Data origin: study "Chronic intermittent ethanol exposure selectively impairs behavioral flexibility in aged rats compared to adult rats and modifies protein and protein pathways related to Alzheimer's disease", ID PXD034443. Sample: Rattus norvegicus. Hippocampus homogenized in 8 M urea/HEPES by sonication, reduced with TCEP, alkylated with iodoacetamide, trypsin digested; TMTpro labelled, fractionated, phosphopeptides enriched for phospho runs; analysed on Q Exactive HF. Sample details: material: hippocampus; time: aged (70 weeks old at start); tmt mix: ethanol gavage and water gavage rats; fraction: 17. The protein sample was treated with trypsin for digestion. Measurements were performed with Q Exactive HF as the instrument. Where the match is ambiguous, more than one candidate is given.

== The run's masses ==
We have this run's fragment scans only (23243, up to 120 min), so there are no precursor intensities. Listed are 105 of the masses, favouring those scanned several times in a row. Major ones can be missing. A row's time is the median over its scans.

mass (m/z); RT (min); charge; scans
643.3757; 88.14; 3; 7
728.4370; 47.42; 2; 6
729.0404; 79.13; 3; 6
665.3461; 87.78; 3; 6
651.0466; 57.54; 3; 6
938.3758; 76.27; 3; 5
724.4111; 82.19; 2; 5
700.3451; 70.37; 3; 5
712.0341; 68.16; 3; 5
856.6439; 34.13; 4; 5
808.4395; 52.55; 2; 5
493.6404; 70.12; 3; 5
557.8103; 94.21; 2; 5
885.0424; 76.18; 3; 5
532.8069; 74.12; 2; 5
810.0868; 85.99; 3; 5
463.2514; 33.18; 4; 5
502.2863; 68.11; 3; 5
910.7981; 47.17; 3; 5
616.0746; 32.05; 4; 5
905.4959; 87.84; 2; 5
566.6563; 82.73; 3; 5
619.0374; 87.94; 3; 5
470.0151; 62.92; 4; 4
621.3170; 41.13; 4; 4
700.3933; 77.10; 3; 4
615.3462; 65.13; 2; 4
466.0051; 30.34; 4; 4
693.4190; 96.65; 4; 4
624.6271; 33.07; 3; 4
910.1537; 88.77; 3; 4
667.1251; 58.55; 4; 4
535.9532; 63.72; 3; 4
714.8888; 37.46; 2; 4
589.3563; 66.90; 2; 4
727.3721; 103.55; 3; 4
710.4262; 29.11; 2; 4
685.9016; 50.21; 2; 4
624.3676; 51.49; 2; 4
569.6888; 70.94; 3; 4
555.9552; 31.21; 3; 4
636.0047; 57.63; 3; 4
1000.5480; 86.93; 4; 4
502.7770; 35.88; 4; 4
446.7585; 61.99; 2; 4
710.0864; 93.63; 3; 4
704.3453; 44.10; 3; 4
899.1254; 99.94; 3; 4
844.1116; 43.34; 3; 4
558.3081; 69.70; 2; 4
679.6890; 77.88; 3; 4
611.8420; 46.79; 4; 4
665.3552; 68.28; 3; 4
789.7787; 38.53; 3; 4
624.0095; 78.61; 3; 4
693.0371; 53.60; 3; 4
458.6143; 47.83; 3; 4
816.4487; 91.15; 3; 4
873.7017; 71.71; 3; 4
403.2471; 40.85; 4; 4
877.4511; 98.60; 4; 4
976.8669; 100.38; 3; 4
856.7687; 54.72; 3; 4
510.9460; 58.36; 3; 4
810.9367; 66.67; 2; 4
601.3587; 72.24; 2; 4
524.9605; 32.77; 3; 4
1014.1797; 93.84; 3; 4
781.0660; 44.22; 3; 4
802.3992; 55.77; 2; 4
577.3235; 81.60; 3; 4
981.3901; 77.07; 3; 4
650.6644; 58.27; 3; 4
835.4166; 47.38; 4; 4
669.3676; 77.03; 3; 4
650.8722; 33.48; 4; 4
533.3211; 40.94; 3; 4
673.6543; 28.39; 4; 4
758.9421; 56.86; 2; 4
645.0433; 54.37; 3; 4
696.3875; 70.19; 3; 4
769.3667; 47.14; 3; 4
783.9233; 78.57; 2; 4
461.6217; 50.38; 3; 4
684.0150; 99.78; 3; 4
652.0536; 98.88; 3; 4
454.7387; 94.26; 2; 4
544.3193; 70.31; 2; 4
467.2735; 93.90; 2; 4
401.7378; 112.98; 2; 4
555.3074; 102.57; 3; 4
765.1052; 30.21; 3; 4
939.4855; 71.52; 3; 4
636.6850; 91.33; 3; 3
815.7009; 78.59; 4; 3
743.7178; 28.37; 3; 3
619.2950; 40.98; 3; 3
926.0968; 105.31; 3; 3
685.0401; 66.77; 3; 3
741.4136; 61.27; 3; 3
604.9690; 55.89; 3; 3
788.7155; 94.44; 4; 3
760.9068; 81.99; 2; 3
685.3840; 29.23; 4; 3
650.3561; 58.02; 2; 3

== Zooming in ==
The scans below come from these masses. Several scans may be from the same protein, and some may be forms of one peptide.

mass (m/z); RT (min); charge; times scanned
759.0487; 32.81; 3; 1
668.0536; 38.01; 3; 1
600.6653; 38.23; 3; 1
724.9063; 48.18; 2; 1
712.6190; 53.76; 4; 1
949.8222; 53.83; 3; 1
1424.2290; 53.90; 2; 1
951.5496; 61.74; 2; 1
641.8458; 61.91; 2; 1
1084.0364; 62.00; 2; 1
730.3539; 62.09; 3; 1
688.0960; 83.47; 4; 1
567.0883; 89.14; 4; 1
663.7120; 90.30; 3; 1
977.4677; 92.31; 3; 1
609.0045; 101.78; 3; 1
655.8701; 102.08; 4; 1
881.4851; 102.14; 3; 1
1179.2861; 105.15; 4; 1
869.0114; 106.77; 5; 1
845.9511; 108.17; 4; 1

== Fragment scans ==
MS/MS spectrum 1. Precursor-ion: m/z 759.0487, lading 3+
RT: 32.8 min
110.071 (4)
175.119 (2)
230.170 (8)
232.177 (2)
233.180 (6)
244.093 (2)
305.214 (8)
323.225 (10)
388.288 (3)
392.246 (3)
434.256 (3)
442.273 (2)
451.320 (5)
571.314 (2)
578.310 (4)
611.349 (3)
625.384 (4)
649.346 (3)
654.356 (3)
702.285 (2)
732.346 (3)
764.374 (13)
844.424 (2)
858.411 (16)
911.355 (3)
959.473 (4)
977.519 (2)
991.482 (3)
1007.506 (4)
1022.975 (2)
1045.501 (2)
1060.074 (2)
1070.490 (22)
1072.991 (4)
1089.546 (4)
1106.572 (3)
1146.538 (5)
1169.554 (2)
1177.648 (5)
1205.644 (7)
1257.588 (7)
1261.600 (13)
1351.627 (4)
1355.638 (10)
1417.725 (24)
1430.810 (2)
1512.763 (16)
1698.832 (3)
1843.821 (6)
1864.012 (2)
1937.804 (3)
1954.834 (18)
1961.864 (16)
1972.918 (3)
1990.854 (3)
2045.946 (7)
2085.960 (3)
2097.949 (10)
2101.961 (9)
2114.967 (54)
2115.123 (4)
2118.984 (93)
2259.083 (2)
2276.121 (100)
Peak identities: 1417.73 b11, 1070.49 y6, 858.41 y4, 764.37 b5, 305.21 intact tag, 1205.64 b9, 451.32 y1, 1177.65 a9, 1089.55 b8-NH3, 1007.51 b7, 578.31 b3, 611.35 y2, 1106.57 b8, 649.35 b4, 392.25 b1, 1169.55 y7
Candidate sequences: {"(+304.21)-SGEADSRVVPDSC(+57.02)C(+57.02)K(+304.21)": "near certain, 99%"}
From: CD151 antigen (Cd151, Q9QZA6)

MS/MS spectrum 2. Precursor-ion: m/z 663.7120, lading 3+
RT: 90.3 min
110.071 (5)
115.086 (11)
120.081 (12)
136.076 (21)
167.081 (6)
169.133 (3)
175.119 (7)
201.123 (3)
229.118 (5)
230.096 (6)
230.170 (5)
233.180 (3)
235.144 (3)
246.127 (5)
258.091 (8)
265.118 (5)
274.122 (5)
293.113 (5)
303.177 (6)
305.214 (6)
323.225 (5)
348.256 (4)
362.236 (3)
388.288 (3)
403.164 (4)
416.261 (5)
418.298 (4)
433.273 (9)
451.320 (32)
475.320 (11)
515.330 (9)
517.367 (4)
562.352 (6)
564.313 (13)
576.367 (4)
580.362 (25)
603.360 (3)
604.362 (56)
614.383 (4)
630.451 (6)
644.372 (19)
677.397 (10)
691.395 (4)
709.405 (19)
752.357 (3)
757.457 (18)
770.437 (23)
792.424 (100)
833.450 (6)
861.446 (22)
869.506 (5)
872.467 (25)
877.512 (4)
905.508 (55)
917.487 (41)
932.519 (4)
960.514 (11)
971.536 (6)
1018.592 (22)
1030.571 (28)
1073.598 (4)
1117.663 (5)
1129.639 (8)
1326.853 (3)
Peak identities: 792.42 b4, 905.51 b5, 451.32 y1, 580.36 y2, 872.47 y4, 1018.59 b6, 136.08 imm(Y), 709.41 y3, 564.31 b2, 677.40 b3, 433.27 b1, 971.54 y5, 305.21 intact tag, 562.35 y2-H2O, 265.12 int. YE-CO, 229.12 int. LD, 1117.66 b7, 293.11 int. YE, 691.40 y3-H2O, 877.51 a5, 201.12 int. LD-CO
Candidate sequences: {"(+304.21)-QMLDILVYEEK(+304.21)": "near certain, 99%"}
From: FHF complex subunit HOOK interacting protein 2B (Fhip2b, B5DEJ2)

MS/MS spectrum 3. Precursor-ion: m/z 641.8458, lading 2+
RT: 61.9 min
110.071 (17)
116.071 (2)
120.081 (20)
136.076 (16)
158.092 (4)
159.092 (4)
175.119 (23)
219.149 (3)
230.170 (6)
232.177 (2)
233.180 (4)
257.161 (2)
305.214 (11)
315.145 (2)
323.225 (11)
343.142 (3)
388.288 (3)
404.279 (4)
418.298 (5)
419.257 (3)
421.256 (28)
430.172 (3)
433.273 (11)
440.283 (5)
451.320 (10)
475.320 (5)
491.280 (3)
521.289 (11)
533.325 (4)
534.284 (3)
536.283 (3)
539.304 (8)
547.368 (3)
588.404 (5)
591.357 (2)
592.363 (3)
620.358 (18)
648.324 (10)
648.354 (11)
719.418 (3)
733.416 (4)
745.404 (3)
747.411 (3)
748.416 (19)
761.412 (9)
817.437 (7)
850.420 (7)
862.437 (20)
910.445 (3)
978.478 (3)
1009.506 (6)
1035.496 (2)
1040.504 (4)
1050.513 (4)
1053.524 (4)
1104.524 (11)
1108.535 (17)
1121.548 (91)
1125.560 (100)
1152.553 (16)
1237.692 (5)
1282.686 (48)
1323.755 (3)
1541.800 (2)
Peak identities: 1282.69 precursor, 421.26 y3, 175.12 y1, 120.08 imm(F), 862.44 b4, 433.27 b1, 305.21 intact tag, 850.42 y6, 1009.51 b5, 158.09 y1-NH3, 159.09 imm(W), 747.41 b3, 536.28 y4, 719.42 a3, 257.16 y2-NH3, 591.36 a2
Candidate sequences: {"(+304.21)-QWQDFVR": "near certain, 98%"}
From: Nucleoredoxin (Nxn, A0A8I6A4C2)

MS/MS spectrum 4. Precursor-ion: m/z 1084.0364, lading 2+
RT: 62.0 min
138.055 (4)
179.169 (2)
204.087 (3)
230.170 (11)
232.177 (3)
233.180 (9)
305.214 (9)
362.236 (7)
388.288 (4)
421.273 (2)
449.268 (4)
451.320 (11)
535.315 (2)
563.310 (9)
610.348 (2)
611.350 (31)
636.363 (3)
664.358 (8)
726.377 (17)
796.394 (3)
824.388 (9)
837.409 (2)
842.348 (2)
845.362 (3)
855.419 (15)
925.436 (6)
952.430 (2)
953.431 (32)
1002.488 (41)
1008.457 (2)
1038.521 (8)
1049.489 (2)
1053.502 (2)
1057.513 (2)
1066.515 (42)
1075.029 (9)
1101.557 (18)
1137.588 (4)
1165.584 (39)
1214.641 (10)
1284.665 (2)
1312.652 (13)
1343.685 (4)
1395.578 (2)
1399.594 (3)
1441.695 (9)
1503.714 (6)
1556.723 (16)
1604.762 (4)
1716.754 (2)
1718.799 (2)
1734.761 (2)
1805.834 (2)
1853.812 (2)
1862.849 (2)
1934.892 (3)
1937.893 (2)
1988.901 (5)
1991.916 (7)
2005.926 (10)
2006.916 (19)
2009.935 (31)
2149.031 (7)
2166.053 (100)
Peak identities: 1066.52 b7, 1002.49 y5, 1165.58 b8, 953.43 b6, 611.35 y2, 1101.56 y6, 726.38 y3, 1556.72 b11, 855.42 y4, 1312.65 b9, 451.32 y1, 1214.64 y7, 1441.70 b10, 305.21 intact tag, 1075.03 precursor-H2O++, 563.31 b3, 824.39 b5, 1038.52 a7, 664.36 b4, 362.24 b1, 925.44 a6, 1503.71 y9, 1343.69 y8, 449.27 b2, 1137.59 a8, 1604.76 y10, 796.39 a5, 636.36 a4, 1716.75 b12, 837.41 y4-H2O, 535.32 a3, 1284.67 a9, 421.27 a2, 1805.83 y12, 1718.80 y11, 1049.49 b7-NH3
Candidate sequences: {"(+304.21)-GSNTC(+57.02)ELVFEDC(+57.02)K(+304.21)": "near certain, 99%"}
From: Isovaleryl-CoA dehydrogenase, mitochondrial (Ivd, P12007)

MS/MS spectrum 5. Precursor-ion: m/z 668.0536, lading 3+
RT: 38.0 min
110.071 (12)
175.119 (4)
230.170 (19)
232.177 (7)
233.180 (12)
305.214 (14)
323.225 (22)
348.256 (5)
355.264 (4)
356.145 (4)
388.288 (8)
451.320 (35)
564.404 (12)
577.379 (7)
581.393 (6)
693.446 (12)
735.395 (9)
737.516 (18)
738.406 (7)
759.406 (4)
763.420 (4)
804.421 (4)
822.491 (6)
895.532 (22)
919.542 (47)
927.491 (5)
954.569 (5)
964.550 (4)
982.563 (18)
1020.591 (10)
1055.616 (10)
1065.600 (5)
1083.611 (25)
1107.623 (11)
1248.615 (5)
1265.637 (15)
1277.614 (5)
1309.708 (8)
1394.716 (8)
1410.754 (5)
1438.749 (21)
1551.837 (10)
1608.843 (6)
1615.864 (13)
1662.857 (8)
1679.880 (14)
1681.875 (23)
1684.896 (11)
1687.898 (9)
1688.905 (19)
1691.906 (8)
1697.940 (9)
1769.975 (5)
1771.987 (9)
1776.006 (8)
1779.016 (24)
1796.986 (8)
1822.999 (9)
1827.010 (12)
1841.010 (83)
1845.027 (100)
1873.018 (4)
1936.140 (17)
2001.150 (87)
Peak identities: 451.32 y1, 1438.75 b10, 305.21 intact tag, 564.40 y2, 693.45 y3, 1551.84 b11, 1309.71 b9, 822.49 y4, 1410.75 a10
Candidate sequences: {"(+304.21)-TARFSLAEEEIK(+304.21)": "likely, 80%", "something unlisted": "long shot, 20%"}
From: Zinc finger, MYND-type containing 8 (Zmynd8, A0A0G2K9F7), if the peptide is right

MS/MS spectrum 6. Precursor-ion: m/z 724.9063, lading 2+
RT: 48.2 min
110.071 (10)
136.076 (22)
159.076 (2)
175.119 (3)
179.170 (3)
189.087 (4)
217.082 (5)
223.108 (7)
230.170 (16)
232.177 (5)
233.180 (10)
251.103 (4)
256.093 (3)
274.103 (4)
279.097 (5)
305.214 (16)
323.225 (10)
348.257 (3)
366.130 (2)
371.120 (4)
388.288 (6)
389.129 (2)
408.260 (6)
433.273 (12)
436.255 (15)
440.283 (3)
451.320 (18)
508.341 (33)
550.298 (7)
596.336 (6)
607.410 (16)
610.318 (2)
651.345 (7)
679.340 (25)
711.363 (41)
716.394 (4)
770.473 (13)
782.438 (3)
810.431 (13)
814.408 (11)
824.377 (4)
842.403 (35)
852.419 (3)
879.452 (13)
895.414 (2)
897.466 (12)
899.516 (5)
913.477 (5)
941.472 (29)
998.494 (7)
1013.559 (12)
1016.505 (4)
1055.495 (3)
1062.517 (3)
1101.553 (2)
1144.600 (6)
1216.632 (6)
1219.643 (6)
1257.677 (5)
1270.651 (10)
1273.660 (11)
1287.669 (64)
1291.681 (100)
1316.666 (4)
Peak identities: 842.40 b4, 508.34 y2, 941.47 b5, 679.34 b3, 136.08 imm(Y), 451.32 y1, 607.41 y3, 305.21 intact tag, 436.26 b1, 770.47 y4, 1013.56 y6, 814.41 a4, 651.35 a3, 550.30 b2, 998.49 b6, 408.26 a1, 913.48 a5, 899.52 y5, 716.39 precursor-NH3++
Candidate sequences: {"(+304.21)-MNEYVGK(+304.21)": "near certain, 99%"}
From: Hamartin (Tsc1, Q9Z136)

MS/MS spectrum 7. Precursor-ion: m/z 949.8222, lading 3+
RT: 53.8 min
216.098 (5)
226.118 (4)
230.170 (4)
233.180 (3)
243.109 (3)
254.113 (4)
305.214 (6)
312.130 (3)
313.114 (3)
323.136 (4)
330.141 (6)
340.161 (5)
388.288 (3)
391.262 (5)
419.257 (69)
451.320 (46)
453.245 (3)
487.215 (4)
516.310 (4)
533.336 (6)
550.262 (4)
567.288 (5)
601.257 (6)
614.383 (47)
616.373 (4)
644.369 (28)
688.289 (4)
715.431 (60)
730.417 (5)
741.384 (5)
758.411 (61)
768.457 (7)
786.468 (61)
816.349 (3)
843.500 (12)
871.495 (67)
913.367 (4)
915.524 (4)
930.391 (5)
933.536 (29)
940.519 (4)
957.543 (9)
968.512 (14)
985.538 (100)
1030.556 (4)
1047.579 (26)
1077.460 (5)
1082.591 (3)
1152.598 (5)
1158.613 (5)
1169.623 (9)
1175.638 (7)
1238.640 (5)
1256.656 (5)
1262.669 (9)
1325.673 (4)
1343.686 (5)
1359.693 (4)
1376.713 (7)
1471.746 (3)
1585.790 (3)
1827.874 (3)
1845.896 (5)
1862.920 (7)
Peak identities: 985.54 b6, 419.26 b1, 871.50 b5, 786.47 y4, 758.41 b4, 715.43 y3, 614.38 y2, 451.32 y1, 933.54 y5, 644.37 b3, 1047.58 y6, 968.51 b6-NH3, 843.50 a5, 1262.67 y8, 957.54 a6, 1169.62 b8, 1862.92 y14, 1376.71 y9, 1175.64 y7, 768.46 y4-H2O, 601.26 int. PSSSQN, 305.21 intact tag, 330.14 int. SQN, 730.42 a4, 1845.90 y14-NH3, 216.10 int. SQ, 1256.66 b9, 1343.69 b10, 1238.64 b9-H2O, 340.16 int. PQN, 567.29 int. PQNIN, 391.26 a1, 1158.61 y7-NH3, 1152.60 b8-NH3, 741.38 b4-NH3, 487.22 int. PSSSQ, 1359.69 y9-NH3, 915.52 y5-H2O, 516.31 b2, 1325.67 b10-H2O, 616.37 a3, 226.12 int. PQ, 1030.56 y6-NH3, 1082.59 b7, 243.11 int. QN, 1471.75 b11, 1585.79 b12, 312.13 int. SQN-H2O, 453.25 int. PQNI
Candidate sequences: {"(+304.21)-NPQNINPSSSQNSQNFATYK(+304.21)": "near certain, 99%"}
From: Glutamate receptor 2 (Gria2, P19491)

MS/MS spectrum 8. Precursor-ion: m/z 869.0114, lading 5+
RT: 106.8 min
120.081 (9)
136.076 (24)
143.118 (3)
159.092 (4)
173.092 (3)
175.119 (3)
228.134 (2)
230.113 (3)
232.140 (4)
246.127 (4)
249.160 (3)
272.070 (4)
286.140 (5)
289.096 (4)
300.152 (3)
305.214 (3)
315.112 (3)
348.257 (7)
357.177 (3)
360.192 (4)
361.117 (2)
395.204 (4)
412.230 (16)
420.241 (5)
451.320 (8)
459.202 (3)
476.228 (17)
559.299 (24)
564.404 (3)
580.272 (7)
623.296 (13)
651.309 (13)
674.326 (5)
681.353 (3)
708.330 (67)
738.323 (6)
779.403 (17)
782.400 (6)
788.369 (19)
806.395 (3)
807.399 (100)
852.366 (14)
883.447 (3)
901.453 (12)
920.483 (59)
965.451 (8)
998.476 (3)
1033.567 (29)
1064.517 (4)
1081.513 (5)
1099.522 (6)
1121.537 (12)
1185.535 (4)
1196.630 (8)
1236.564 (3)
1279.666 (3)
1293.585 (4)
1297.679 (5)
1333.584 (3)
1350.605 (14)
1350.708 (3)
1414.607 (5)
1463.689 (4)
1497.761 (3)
Peak identities: 807.40 b5, 708.33 b4, 920.48 b6, 1033.57 b7, 136.08 imm(Y), 559.30 y5-CH4SO, 788.37 y7-CH4SO, 779.40 a5, 476.23 y4, 412.23 y4-CH4SO, 1350.61 y13-CH4SO, 852.37 y7, 651.31 b3, 623.30 y5, 1121.54 y10-CH4SO, 901.45 y8-CH4SO, 120.08 imm(F), 1196.63 b8, 965.45 y8, 580.27 b2, 738.32 y6, 1414.61 y13, 420.24 b1, 1297.68 b9, 674.33 y6-CH4SO, 286.14 int. LDG, 1293.59 y12-CH4SO, 1463.69 y14-CH4SO, 1185.54 y10, 1064.52 y9-CH4SO, 289.10 int. QC(+57.02), 232.14 y2, 1350.71 b10-H2O, 175.12 y1, 230.11 int. TQ, 173.09 int. TA, 1279.67 b9-H2O, 1497.76 b11, 357.18 int. ALDG, 1236.56 y11-CH4SO, 459.20 y4-NH3, 305.21 intact tag, 228.13 int. QV, 361.12 int. AEC(+57.02)
Candidate sequences: {"(+304.21)-DC(+57.02)AGVILYTAEC(+57.02)ATQVALDGIQC(+57.02)LGGN(+0.98)GYINDFPM(+15.99)GR": "likely, 75%", "(+304.21)-DC(+57.02)AGVILYTAEC(+57.02)ATQVALDGIQC(+57.02)LGGN(+0.98)GYINDFP(+15.99)MGR": "long shot, 20%"}
The doubt is over which residue is modified.
From: Isovaleryl-CoA dehydrogenase, mitochondrial (Ivd, P12007)

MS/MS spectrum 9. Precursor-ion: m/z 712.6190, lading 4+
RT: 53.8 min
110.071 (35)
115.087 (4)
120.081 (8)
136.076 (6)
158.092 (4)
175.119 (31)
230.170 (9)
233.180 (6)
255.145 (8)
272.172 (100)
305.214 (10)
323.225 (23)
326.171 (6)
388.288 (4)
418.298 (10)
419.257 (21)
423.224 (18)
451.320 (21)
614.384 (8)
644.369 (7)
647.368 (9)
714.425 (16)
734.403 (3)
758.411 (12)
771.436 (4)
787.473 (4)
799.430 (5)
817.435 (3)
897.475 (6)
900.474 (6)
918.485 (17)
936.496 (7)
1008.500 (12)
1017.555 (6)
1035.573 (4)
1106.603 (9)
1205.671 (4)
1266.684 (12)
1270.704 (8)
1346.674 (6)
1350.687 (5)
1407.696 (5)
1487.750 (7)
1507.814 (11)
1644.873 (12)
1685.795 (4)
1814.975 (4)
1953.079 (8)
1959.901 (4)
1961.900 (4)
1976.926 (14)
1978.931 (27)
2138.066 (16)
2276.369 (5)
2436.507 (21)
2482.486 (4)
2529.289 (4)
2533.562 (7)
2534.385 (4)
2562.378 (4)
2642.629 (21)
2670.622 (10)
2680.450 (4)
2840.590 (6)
Same neutral mass as scan 7, at another charge and at about the same time. The peaks in common include scan 7's b1, b3, b4, y1 and y2.
Peak identities: 451.32 y1, 419.26 b1, 758.41 b4, 305.21 intact tag, 120.08 imm(F), 614.38 y2, 1487.75 y10-NH3, 644.37 b3, 136.08 imm(Y)
Candidate sequences: {"(+304.21)-NPQNINPSSSQNSQNFATYK(+304.21)": "very likely, 90%"}
From: Glutamate receptor 2 (Gria2, P19491)

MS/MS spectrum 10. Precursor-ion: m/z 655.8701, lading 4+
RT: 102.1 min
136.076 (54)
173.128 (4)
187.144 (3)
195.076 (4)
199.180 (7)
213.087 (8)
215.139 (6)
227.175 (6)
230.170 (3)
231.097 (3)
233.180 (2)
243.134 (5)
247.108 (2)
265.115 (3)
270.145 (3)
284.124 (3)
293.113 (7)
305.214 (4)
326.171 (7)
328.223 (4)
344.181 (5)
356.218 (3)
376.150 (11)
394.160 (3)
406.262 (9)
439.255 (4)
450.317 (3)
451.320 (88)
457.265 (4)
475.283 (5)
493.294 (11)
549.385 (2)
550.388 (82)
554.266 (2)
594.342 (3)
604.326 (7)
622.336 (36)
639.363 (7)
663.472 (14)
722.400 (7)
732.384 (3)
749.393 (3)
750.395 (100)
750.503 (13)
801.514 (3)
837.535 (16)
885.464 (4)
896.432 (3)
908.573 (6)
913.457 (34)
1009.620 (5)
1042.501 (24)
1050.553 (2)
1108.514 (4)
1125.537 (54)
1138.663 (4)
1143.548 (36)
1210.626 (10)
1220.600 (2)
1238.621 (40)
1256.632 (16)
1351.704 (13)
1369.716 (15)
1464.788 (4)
Peak identities: 750.40 b4, 451.32 y1, 550.39 y2, 136.08 imm(Y), 1125.54 b7-H2O, 1238.62 b8-H2O, 1143.55 b7, 622.34 b3, 913.46 b5, 1042.50 b6, 837.54 y5, 1256.63 b8, 1369.72 b9, 663.47 y3, 750.50 y4, 1351.70 b9-H2O, 376.15 int. YET-H2O, 493.29 b2, 406.26 b1, 213.09 int. ET-H2O, 293.11 int. YE, 326.17 int. ETL-H2O, 722.40 a4, 199.18 int. LL-CO, 604.33 b3-H2O, 227.18 int. LL, 908.57 y6, 215.14 int. TL, 475.28 b2-H2O, 1009.62 y7, 243.13 int. IE, 344.18 int. ETL, 1138.66 y8, 305.21 intact tag, 1464.79 b10-H2O, 457.27 int. ETLL, 885.46 a5, 328.22 int. TLL, 187.14 int. TL-CO, 594.34 a3, 394.16 int. YET, 732.38 b4-H2O, 896.43 b5-NH3, 356.22 int. LIE, 231.10 int. ET
Candidate sequences: {"(+304.21)-TSEQYETLLIETASSLVK(+304.21)": "near certain, 99%"}
From: A-kinase anchor protein 5 (Akap5, P24587)

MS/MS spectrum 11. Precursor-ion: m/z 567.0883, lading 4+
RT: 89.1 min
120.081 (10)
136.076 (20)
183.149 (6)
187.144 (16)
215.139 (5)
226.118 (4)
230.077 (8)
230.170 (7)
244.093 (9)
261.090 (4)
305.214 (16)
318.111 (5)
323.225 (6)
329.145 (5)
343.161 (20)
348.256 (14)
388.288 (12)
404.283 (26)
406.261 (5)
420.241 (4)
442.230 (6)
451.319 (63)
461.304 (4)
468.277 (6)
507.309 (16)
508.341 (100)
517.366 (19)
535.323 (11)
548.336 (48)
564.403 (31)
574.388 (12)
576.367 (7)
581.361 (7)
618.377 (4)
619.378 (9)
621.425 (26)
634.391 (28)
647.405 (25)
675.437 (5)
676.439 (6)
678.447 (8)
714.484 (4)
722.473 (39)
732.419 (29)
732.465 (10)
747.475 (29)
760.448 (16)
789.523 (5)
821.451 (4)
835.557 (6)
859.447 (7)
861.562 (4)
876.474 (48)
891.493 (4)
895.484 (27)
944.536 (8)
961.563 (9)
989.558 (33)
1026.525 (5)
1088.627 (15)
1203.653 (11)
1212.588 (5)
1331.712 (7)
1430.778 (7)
Peak identities: 508.34 y2, 451.32 y1, 548.34 b2, 876.47 b5, 722.47 y4, 989.56 b6, 621.43 y3, 647.41 b3, 343.16 int. NDI, 187.14 int. IT-CO, 305.21 intact tag, 1088.63 b7, 1203.65 b8, 961.56 a6, 244.09 int. DQ, 230.08 int. ND, 1430.78 b10, 859.45 b5-NH3, 1331.71 b9, 835.56 y5, 442.23 int. VNDI, 215.14 int. IT, 329.15 int. VND
Candidate sequences: {"DK(+304.21)VNDIVDQVITIGK(+304.21)": "near certain, 99%"}
From: Glutamate receptor 2 (Gria2, P19491)

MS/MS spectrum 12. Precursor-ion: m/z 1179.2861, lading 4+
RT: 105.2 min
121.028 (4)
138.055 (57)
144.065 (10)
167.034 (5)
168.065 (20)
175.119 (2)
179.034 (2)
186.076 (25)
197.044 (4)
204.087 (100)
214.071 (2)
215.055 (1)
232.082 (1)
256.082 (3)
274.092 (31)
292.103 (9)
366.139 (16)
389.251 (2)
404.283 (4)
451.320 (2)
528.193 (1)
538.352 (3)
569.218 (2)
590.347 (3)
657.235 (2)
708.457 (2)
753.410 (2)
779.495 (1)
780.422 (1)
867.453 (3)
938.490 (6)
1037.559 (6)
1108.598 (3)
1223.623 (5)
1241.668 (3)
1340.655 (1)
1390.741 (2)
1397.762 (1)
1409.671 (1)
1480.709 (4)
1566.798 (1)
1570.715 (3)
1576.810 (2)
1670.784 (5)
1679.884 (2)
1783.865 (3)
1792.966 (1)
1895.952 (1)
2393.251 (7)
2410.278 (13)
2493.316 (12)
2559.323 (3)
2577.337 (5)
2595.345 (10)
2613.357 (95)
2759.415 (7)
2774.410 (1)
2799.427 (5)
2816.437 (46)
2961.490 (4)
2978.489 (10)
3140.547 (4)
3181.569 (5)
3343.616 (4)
Peak identities: 204.09 HexNAc oxonium, 2613.36 Y1, 138.06 HexNAc fragment oxonium, 2816.44 Y2, 274.09 NeuAc-H2O oxonium, 186.08 HexNAc-H2O oxonium, 168.07 HexNAc-2H2O oxonium, 366.14 HexHexNAc oxonium, 2410.28 Y0, 2978.49 Y3, 144.07 HexNAc fragment oxonium, 292.10 NeuAc oxonium, 2759.42 Y1+Fuc, 938.49 b6, 1037.56 b7, 1223.62 b9, 3140.55 Y4, 404.28 b1, 867.45 b5, 1108.60 b8, 590.35 b3, 175.12 y1, 389.25 y3, 657.24 HexHexNAcNeuAc oxonium, 753.41 b4, 1679.88 b13, 1566.80 b12, 1792.97 b14, 528.19 Hex2HexNAc oxonium
Candidate sequences: {"(+304.21)-VGEYNAVADTLEIIN(+2303.84)DTIR": "very likely, 90%"}
From: Gamma-aminobutyric acid type B receptor subunit 2 (Gabbr2, O88871)

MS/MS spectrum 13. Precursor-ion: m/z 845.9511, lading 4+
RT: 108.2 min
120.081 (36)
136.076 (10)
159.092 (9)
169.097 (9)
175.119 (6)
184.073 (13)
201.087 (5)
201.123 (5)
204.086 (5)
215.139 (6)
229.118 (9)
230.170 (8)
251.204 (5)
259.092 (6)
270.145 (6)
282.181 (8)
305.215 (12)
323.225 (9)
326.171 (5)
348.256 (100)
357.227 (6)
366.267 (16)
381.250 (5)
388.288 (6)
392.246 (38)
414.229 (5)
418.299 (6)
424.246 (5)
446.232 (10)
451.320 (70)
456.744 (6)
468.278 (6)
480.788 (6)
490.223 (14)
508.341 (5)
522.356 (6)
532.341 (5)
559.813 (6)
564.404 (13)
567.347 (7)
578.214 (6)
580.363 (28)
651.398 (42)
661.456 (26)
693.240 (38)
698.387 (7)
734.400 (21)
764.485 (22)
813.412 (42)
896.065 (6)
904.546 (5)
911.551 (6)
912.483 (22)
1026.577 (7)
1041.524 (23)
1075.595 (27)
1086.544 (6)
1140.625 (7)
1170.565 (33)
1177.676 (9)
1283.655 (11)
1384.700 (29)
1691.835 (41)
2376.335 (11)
Peak identities: 451.32 y1, 813.41 b4, 651.40 y3, 120.08 imm(F), 1170.57 b7, 1384.70 b9, 580.36 y2, 1041.52 b6, 764.49 y4, 912.48 b5, 305.22 intact tag, 1283.66 b8, 136.08 imm(Y), 169.10 int. PA, 229.12 int. VE, 282.18 int. PAI, 567.35 b2, 1140.63 y7, 698.39 b3, 1026.58 y6, 259.09 int. EE, 215.14 int. IT, 911.55 y5, 270.15 int. TPA, 468.28 b1, 381.25 int. PAIV, 201.09 int. AE, 201.12 int. VE-CO
Candidate sequences: {"(+304.21)-YVMDVEEITPAIVETFVNDFLAEK(+304.21)": "near certain, 99%"}
From: Nucleoredoxin (Nxn, A0A8I6A4C2)

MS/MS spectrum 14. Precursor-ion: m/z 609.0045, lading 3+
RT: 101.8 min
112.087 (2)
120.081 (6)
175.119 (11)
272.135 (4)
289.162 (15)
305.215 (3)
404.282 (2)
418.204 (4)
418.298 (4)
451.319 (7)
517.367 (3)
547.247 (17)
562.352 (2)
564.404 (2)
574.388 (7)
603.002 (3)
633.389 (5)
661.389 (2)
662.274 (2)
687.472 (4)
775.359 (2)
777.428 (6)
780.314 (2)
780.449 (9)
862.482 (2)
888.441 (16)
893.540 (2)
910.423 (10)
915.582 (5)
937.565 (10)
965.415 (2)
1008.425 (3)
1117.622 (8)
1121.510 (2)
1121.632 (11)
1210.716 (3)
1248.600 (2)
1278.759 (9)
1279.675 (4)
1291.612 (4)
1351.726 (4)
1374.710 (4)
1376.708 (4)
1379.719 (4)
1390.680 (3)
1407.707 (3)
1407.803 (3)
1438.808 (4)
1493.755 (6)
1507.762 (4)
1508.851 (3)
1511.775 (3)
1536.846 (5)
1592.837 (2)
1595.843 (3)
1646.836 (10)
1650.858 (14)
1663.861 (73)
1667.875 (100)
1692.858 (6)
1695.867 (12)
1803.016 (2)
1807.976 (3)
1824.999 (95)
Peak identities: 1825.00 precursor, 547.25 y4, 888.44 y7, 289.16 y2, 175.12 y1, 937.57 b6, 1278.76 b9, 574.39 b3, 1536.85 b11, 687.47 b4, 418.20 y3, 272.14 y2-NH3, 418.30 b1, 1291.61 y11-NH3, 1008.43 y8-NH3, 1407.71 y12, 1508.85 a11, 305.22 intact tag, 1390.68 y12-NH3, 1407.80 b10, 517.37 b2, 603.00 precursor-H2O+++, 1121.51 y9-NH3, 112.09 imm(R-NH3), 662.27 y5, 775.36 y6
Candidate sequences: {"(+304.21)-LVGILDILDEENR with a sodium ion in place of a proton (+21.982 Da); the site is not settled": "very likely, 90%"}
From: Unconventional myosin-VI (Myo6, A0A8I6ACM8)

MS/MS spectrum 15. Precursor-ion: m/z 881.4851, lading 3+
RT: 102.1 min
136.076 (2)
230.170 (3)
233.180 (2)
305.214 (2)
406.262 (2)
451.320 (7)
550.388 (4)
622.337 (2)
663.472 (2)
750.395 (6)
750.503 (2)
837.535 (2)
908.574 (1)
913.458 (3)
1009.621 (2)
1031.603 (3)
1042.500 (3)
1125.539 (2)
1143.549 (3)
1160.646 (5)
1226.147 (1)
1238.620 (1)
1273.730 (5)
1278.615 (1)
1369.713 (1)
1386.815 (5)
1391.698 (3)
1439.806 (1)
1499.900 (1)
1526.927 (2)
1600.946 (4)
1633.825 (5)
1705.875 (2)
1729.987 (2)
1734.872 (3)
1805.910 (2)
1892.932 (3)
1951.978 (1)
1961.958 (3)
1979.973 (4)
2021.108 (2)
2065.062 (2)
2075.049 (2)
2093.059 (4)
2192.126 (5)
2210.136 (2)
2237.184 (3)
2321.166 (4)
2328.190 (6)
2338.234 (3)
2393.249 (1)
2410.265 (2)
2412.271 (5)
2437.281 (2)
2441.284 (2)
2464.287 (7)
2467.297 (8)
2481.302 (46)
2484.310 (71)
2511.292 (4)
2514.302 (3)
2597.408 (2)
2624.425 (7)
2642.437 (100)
Compared with scan 10, the neutral mass is about 21.98 Da heavier. Recurring here: that scan's b9, y1, y2, y3, y4, y5, y6 and y7. Moved by the same mass: that scan's y8 to 1160.65.
Peak identities: 2642.44 precursor, 451.32 y1, 750.40 b4, 1160.65 y8, 2192.13 b17, 1273.73 y9, 1633.83 b11, 1386.82 y10, 1979.97 b15, 2093.06 b16, 1600.95 y12, 550.39 y2, 2237.18 y17, 1143.55 b7, 1042.50 b6, 913.46 b5, 1734.87 b12, 1892.93 b14, 1961.96 b15-H2O, 837.54 y5, 1805.91 b13, 1125.54 b7-H2O, 622.34 b3, 406.26 b1, 2021.11 y15, 1729.99 y13, 305.21 intact tag, 750.50 y4, 2075.05 b16-H2O, 2065.06 a16, 136.08 imm(Y), 1009.62 y7, 663.47 y3, 1238.62 b8-H2O, 1499.90 y11, 1369.71 b9, 1951.98 a15, 908.57 y6
Candidate sequences: {"(+304.21)-TSEQYETLLIETASSLVK(+304.21) and a sodium ion in place of a proton (+21.982 Da), position not fixed by the fragments": "very likely, 90%"}
From: A-kinase anchor protein 5 (Akap5, P24587)

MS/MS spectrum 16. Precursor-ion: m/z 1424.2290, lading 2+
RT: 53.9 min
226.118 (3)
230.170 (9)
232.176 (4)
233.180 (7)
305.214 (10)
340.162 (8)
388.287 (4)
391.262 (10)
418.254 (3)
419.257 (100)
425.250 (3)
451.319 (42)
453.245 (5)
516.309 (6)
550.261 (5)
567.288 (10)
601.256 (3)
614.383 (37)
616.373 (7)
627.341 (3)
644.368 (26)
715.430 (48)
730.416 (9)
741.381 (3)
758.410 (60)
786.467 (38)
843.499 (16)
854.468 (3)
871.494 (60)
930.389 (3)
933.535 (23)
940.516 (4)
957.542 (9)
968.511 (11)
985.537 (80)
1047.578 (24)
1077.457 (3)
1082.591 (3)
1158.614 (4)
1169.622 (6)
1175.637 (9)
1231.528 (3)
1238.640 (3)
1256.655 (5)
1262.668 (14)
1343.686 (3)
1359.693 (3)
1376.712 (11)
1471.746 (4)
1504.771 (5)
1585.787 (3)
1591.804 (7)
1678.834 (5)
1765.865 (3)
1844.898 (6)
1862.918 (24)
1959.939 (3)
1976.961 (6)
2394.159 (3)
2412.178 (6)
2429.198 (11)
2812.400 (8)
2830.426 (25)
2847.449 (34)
Same neutral mass as scan 7, in a different charge state and at about the same time. Shared peaks include that scan's y3, y4, y5, y6, y7, y8, y9 and y14.
Peak identities: 419.26 b1, 985.54 b6, 871.49 b5, 758.41 b4, 715.43 y3, 451.32 y1, 786.47 y4, 614.38 y2, 2847.45 precursor, 644.37 b3, 1862.92 y14, 1047.58 y6, 933.54 y5, 843.50 a5, 1262.67 y8, 1376.71 y9, 968.51 b6-NH3, 2429.20 y19, 391.26 a1, 305.21 intact tag, 567.29 int. PQNIN, 957.54 a6, 1175.64 y7, 730.42 a4, 340.16 int. PQN, 1591.80 y11, 616.37 a3, 1169.62 b8, 2412.18 y19-NH3, 516.31 b2, 1976.96 y15, 1844.90 y14-H2O, 453.25 int. PQNI, 1678.83 y12, 1504.77 y10, 1256.66 b9, 1158.61 y7-NH3, 1471.75 b11, 226.12 int. PQ, 741.38 b4-NH3, 1238.64 b9-H2O, 1585.79 b12, 1359.69 y9-NH3, 854.47 b5-NH3, 1082.59 b7, 1343.69 b10, 1959.94 y15-NH3, 627.34 b3-NH3, 1765.87 y13, 601.26 int. PSSSQN
Candidate sequences: {"(+304.21)-NPQNINPSSSQNSQNFATYK(+304.21)": "near certain, 99%"}
From: Glutamate receptor 2 (Gria2, P19491)

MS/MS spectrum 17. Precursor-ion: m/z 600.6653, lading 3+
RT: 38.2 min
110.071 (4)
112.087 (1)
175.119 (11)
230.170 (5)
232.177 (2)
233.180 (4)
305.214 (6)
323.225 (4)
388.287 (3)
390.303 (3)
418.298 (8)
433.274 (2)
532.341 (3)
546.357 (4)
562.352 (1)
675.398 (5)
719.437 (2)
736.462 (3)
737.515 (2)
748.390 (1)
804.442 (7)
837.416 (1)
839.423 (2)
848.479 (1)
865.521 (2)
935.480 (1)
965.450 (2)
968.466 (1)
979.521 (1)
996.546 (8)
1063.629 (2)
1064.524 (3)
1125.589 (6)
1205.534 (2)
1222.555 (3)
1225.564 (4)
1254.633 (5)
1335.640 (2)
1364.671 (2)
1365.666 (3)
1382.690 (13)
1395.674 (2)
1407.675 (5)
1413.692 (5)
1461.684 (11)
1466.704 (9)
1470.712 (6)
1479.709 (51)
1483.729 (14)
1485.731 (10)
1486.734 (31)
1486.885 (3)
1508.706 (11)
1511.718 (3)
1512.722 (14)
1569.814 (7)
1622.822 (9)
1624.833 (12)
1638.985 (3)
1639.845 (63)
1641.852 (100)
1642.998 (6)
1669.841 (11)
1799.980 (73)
Peak identities: 1799.98 precursor, 1382.69 y8, 175.12 y1, 418.30 b1, 996.55 y5, 804.44 b4, 1125.59 y6, 305.21 intact tag, 675.40 b3, 1254.63 y7, 546.36 b2, 1365.67 y8-NH3, 736.46 y3, 390.30 a1, 1064.52 b6, 1364.67 y8-H2O, 719.44 y3-NH3, 848.48 y4-NH3, 935.48 b5, 112.09 imm(R-NH3), 979.52 y5-NH3
Candidate sequences: {"(+304.21)-IQEEMEK(+304.21)ER": "very likely, 90%"}
From: Unconventional myosin-VI (Myo6, A0A8I6ACM8)

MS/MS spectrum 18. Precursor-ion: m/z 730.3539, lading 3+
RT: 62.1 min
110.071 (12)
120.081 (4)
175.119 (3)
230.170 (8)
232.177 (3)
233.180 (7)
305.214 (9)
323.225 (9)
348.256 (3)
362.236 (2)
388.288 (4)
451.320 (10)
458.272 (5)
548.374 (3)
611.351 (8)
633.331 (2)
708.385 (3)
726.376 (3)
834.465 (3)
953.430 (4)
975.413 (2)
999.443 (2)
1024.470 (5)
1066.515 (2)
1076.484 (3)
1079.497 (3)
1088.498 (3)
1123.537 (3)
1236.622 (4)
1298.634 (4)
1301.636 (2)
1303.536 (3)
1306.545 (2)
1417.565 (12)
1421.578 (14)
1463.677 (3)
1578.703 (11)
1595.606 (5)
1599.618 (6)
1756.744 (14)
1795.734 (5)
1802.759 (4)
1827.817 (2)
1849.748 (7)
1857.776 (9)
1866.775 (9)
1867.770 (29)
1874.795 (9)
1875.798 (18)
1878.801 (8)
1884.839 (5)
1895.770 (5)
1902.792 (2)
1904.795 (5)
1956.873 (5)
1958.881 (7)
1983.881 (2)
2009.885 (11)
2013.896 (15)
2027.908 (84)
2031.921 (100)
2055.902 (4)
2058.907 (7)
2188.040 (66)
Peak identities: none made
Candidate sequences: none found

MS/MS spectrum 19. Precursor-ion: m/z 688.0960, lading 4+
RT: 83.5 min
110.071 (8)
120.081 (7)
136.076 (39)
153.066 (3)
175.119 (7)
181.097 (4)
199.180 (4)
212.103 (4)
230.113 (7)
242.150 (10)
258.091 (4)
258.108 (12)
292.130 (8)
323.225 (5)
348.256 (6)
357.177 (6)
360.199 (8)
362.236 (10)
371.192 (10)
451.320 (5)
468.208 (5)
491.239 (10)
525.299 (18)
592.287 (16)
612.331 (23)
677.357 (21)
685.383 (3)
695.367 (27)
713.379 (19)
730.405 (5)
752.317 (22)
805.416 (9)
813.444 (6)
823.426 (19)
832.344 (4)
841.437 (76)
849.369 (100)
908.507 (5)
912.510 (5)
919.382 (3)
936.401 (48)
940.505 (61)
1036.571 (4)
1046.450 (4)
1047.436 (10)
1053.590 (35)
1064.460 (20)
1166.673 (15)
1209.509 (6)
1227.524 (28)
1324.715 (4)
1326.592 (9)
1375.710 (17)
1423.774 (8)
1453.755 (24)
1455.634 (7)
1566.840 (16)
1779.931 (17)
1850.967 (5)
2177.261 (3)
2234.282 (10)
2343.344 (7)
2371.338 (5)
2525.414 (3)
Peak identities: 849.37 y7, 841.44 b5, 940.51 b6, 936.40 y8, 136.08 imm(Y), 1053.59 b7, 1227.52 y10, 695.37 b4-H2O, 612.33 b3, 752.32 y6, 1064.46 y9, 713.38 b4, 823.43 b5-H2O, 525.30 b2, 592.29 y5, 1166.67 b8, 258.11 int. QE, 242.15 int. LQ, 491.24 y4, 362.24 b1, 371.19 int. LQE, 1047.44 y9-NH3, 1326.59 y11, 360.20 y3, 1423.77 b10, 292.13 int. YQ, 175.12 y1, 230.11 int. TQ, 1455.63 y12, 357.18 int. QEV, 1209.51 y10-H2O, 813.44 a5, 912.51 a6, 212.10 int. TQ-H2O, 258.09 int. PC(+57.02), 832.34 y7-NH3, 1036.57 b7-NH3, 1046.45 y9-H2O, 685.38 a4, 919.38 y8-NH3
Candidate sequences: {"(+304.21)-GYSTQVLLQEVYQSPC(+57.02)TMGQR": "near certain, 99%"}
From: Ectonucleoside triphosphate diphosphohydrolase 2 (Entpd2, O35795)

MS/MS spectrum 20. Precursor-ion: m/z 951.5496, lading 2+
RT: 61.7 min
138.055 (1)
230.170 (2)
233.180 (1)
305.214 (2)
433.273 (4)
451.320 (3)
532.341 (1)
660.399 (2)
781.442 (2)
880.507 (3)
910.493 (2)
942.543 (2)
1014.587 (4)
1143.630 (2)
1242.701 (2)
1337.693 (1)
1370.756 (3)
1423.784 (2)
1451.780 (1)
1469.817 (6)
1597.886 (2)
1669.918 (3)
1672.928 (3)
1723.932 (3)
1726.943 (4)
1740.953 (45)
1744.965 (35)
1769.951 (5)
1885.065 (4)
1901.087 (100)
Peak identities: 1469.82 y11, 433.27 b1, 1370.76 y10, 451.32 y1, 1423.78 a11, 1242.70 y9, 1143.63 y8, 305.21 intact tag, 910.49 b5, 942.54 precursor-H2O++, 660.40 b3, 532.34 b2, 1451.78 b11
Candidate sequences: {"(+304.21)-QVQVEGLSGNIK(+304.21) with a sodium ion in place of a proton (+21.982 Da); the site is not settled": "toss-up, 40%", "something unlisted": "toss-up, 60%"}
From: Glutamate receptor 2 (Gria2, P19491), if the peptide is right

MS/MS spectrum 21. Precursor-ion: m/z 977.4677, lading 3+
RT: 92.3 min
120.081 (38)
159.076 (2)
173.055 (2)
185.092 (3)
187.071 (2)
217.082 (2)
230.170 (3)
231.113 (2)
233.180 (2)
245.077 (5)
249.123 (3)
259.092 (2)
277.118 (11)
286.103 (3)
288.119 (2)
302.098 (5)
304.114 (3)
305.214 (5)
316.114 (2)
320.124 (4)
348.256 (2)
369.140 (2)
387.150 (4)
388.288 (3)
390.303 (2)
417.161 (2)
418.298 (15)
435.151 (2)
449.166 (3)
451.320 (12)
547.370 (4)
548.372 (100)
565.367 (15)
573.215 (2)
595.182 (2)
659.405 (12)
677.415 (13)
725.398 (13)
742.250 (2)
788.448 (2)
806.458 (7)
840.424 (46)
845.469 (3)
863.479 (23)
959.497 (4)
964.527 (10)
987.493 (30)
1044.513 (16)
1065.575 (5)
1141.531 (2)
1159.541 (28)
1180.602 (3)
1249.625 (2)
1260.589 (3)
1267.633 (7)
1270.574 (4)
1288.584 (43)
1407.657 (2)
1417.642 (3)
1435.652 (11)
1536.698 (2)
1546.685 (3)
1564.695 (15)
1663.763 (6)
Peak identities: 548.37 y2, 840.42 b4, 1288.58 b8, 120.08 imm(F), 987.49 b5, 1159.54 b7, 863.48 y5, 1044.51 b6, 1564.70 b10, 565.37 b2, 418.30 b1, 725.40 b3, 677.42 y3, 659.41 y3-H2O, 451.32 y1, 1435.65 b9, 277.12 int. EF, 964.53 y6, 806.46 y4, 1267.63 y9, 1663.76 b11, 245.08 int. DE, 1065.58 y7, 305.21 intact tag, 302.10 int. GDE, 959.50 a5, 1270.57 b8-H2O, 320.12 int. DFG, 1260.59 a8, 1180.60 y8, 286.10 int. SDT-H2O, 449.17 int. FGDE, 1546.69 b10-H2O, 249.12 int. EF-CO, 1417.64 b9-H2O, 845.47 y5-H2O, 304.11 int. SDT, 1141.53 b7-H2O, 288.12 int. TGE, 159.08 int. TG, 1407.66 a9, 788.45 y4-H2O, 390.30 a1, 217.08 int. DT, 435.15 int. DFGD, 173.06 int. GD, 187.07 int. GE, 1249.63 y9-H2O, 259.09 int. EE, 1536.70 a10, 316.11 int. GEE, 417.16 int. TGEE
Candidate sequences: {"(+304.21)-LFC(+57.02)DFGDEFEVSDTTGEEPK(+304.21)": "near certain, 99%"}
From: Ubiquitin-like modifier activating enzyme 6 (Uba6, A0ABK0LTY5)

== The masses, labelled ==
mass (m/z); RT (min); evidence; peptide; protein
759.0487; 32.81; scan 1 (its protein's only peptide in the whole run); (+304.21)-SGEADSRVVPDSC(+57.02)C(+57.02)K(+304.21); Cd151 (rests on one peptide)
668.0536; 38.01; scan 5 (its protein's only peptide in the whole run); (+304.21)-TARFSLAEEEIK(+304.21) (uncertain); Zmynd8, if the peptide is right (rests on one peptide)
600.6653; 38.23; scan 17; (+304.21)-IQEEMEK(+304.21)ER; Myo6
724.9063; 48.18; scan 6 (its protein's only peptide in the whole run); (+304.21)-MNEYVGK(+304.21); Tsc1 (rests on one peptide)
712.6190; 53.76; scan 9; (+304.21)-NPQNINPSSSQNSQNFATYK(+304.21); Gria2
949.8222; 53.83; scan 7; (+304.21)-NPQNINPSSSQNSQNFATYK(+304.21); Gria2
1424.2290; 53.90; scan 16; (+304.21)-NPQNINPSSSQNSQNFATYK(+304.21); Gria2
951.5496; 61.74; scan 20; (+304.21)-QVQVEGLSGNIK(+304.21) with a sodium ion in place of a proton (+21.982 Da) (unlocalised) (only a guess); Gria2, if the peptide is right
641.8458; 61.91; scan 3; (+304.21)-QWQDFVR; Nxn
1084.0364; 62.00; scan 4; (+304.21)-GSNTC(+57.02)ELVFEDC(+57.02)K(+304.21); Ivd
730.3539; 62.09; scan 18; unknown; -
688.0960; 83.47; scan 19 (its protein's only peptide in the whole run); (+304.21)-GYSTQVLLQEVYQSPC(+57.02)TMGQR; Entpd2 (rests on one peptide)
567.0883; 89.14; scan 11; DK(+304.21)VNDIVDQVITIGK(+304.21); Gria2
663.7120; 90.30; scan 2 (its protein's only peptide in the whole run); (+304.21)-QMLDILVYEEK(+304.21); Fhip2b (rests on one peptide)
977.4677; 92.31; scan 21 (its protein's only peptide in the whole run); (+304.21)-LFC(+57.02)DFGDEFEVSDTTGEEPK(+304.21); Uba6 (rests on one peptide)
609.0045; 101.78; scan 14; (+304.21)-LVGILDILDEENR with a sodium ion in place of a proton (+21.982 Da); the site is not settled; Myo6
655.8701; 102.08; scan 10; (+304.21)-TSEQYETLLIETASSLVK(+304.21); Akap5
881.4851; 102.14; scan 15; (+304.21)-TSEQYETLLIETASSLVK(+304.21) + a sodium ion in place of a proton (+21.982 Da) (site open); Akap5
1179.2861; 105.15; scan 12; (+304.21)-VGEYNAVADTLEIIN(+2303.84)DTIR; Gabbr2
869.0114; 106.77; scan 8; (+304.21)-DC(+57.02)AGVILYTAEC(+57.02)ATQVALDGIQC(+57.02)LGGN(+0.98)GYINDFPM(+15.99)GR (site uncertain); Ivd
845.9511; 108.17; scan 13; (+304.21)-YVMDVEEITPAIVETFVNDFLAEK(+304.21); Nxn

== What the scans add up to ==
- Scans 3 and 13: 2 peptides of Nucleoredoxin (Nxn, A0A8I6A4C2). These scans cover residues 99-105 and 406-429 of its 435 residues.
- Scans 4 and 8: 2 peptides of Isovaleryl-CoA dehydrogenase, mitochondrial (Ivd, P12007). These scans cover residues 248-260 and 357-393 of its 424 residues.
- Scans 7, 9, 11 and 16: 2 peptides of Glutamate receptor 2 (Gria2, P19491). These scans cover residues 214-228 and 851-870 of its 883 residues. Scan 20 may belong here too.
- Scans 14 and 17: 2 peptides of Unconventional myosin-VI (Myo6, A0A8I6ACM8). These scans cover residues 522-534 and 929-937 of its 1294 residues.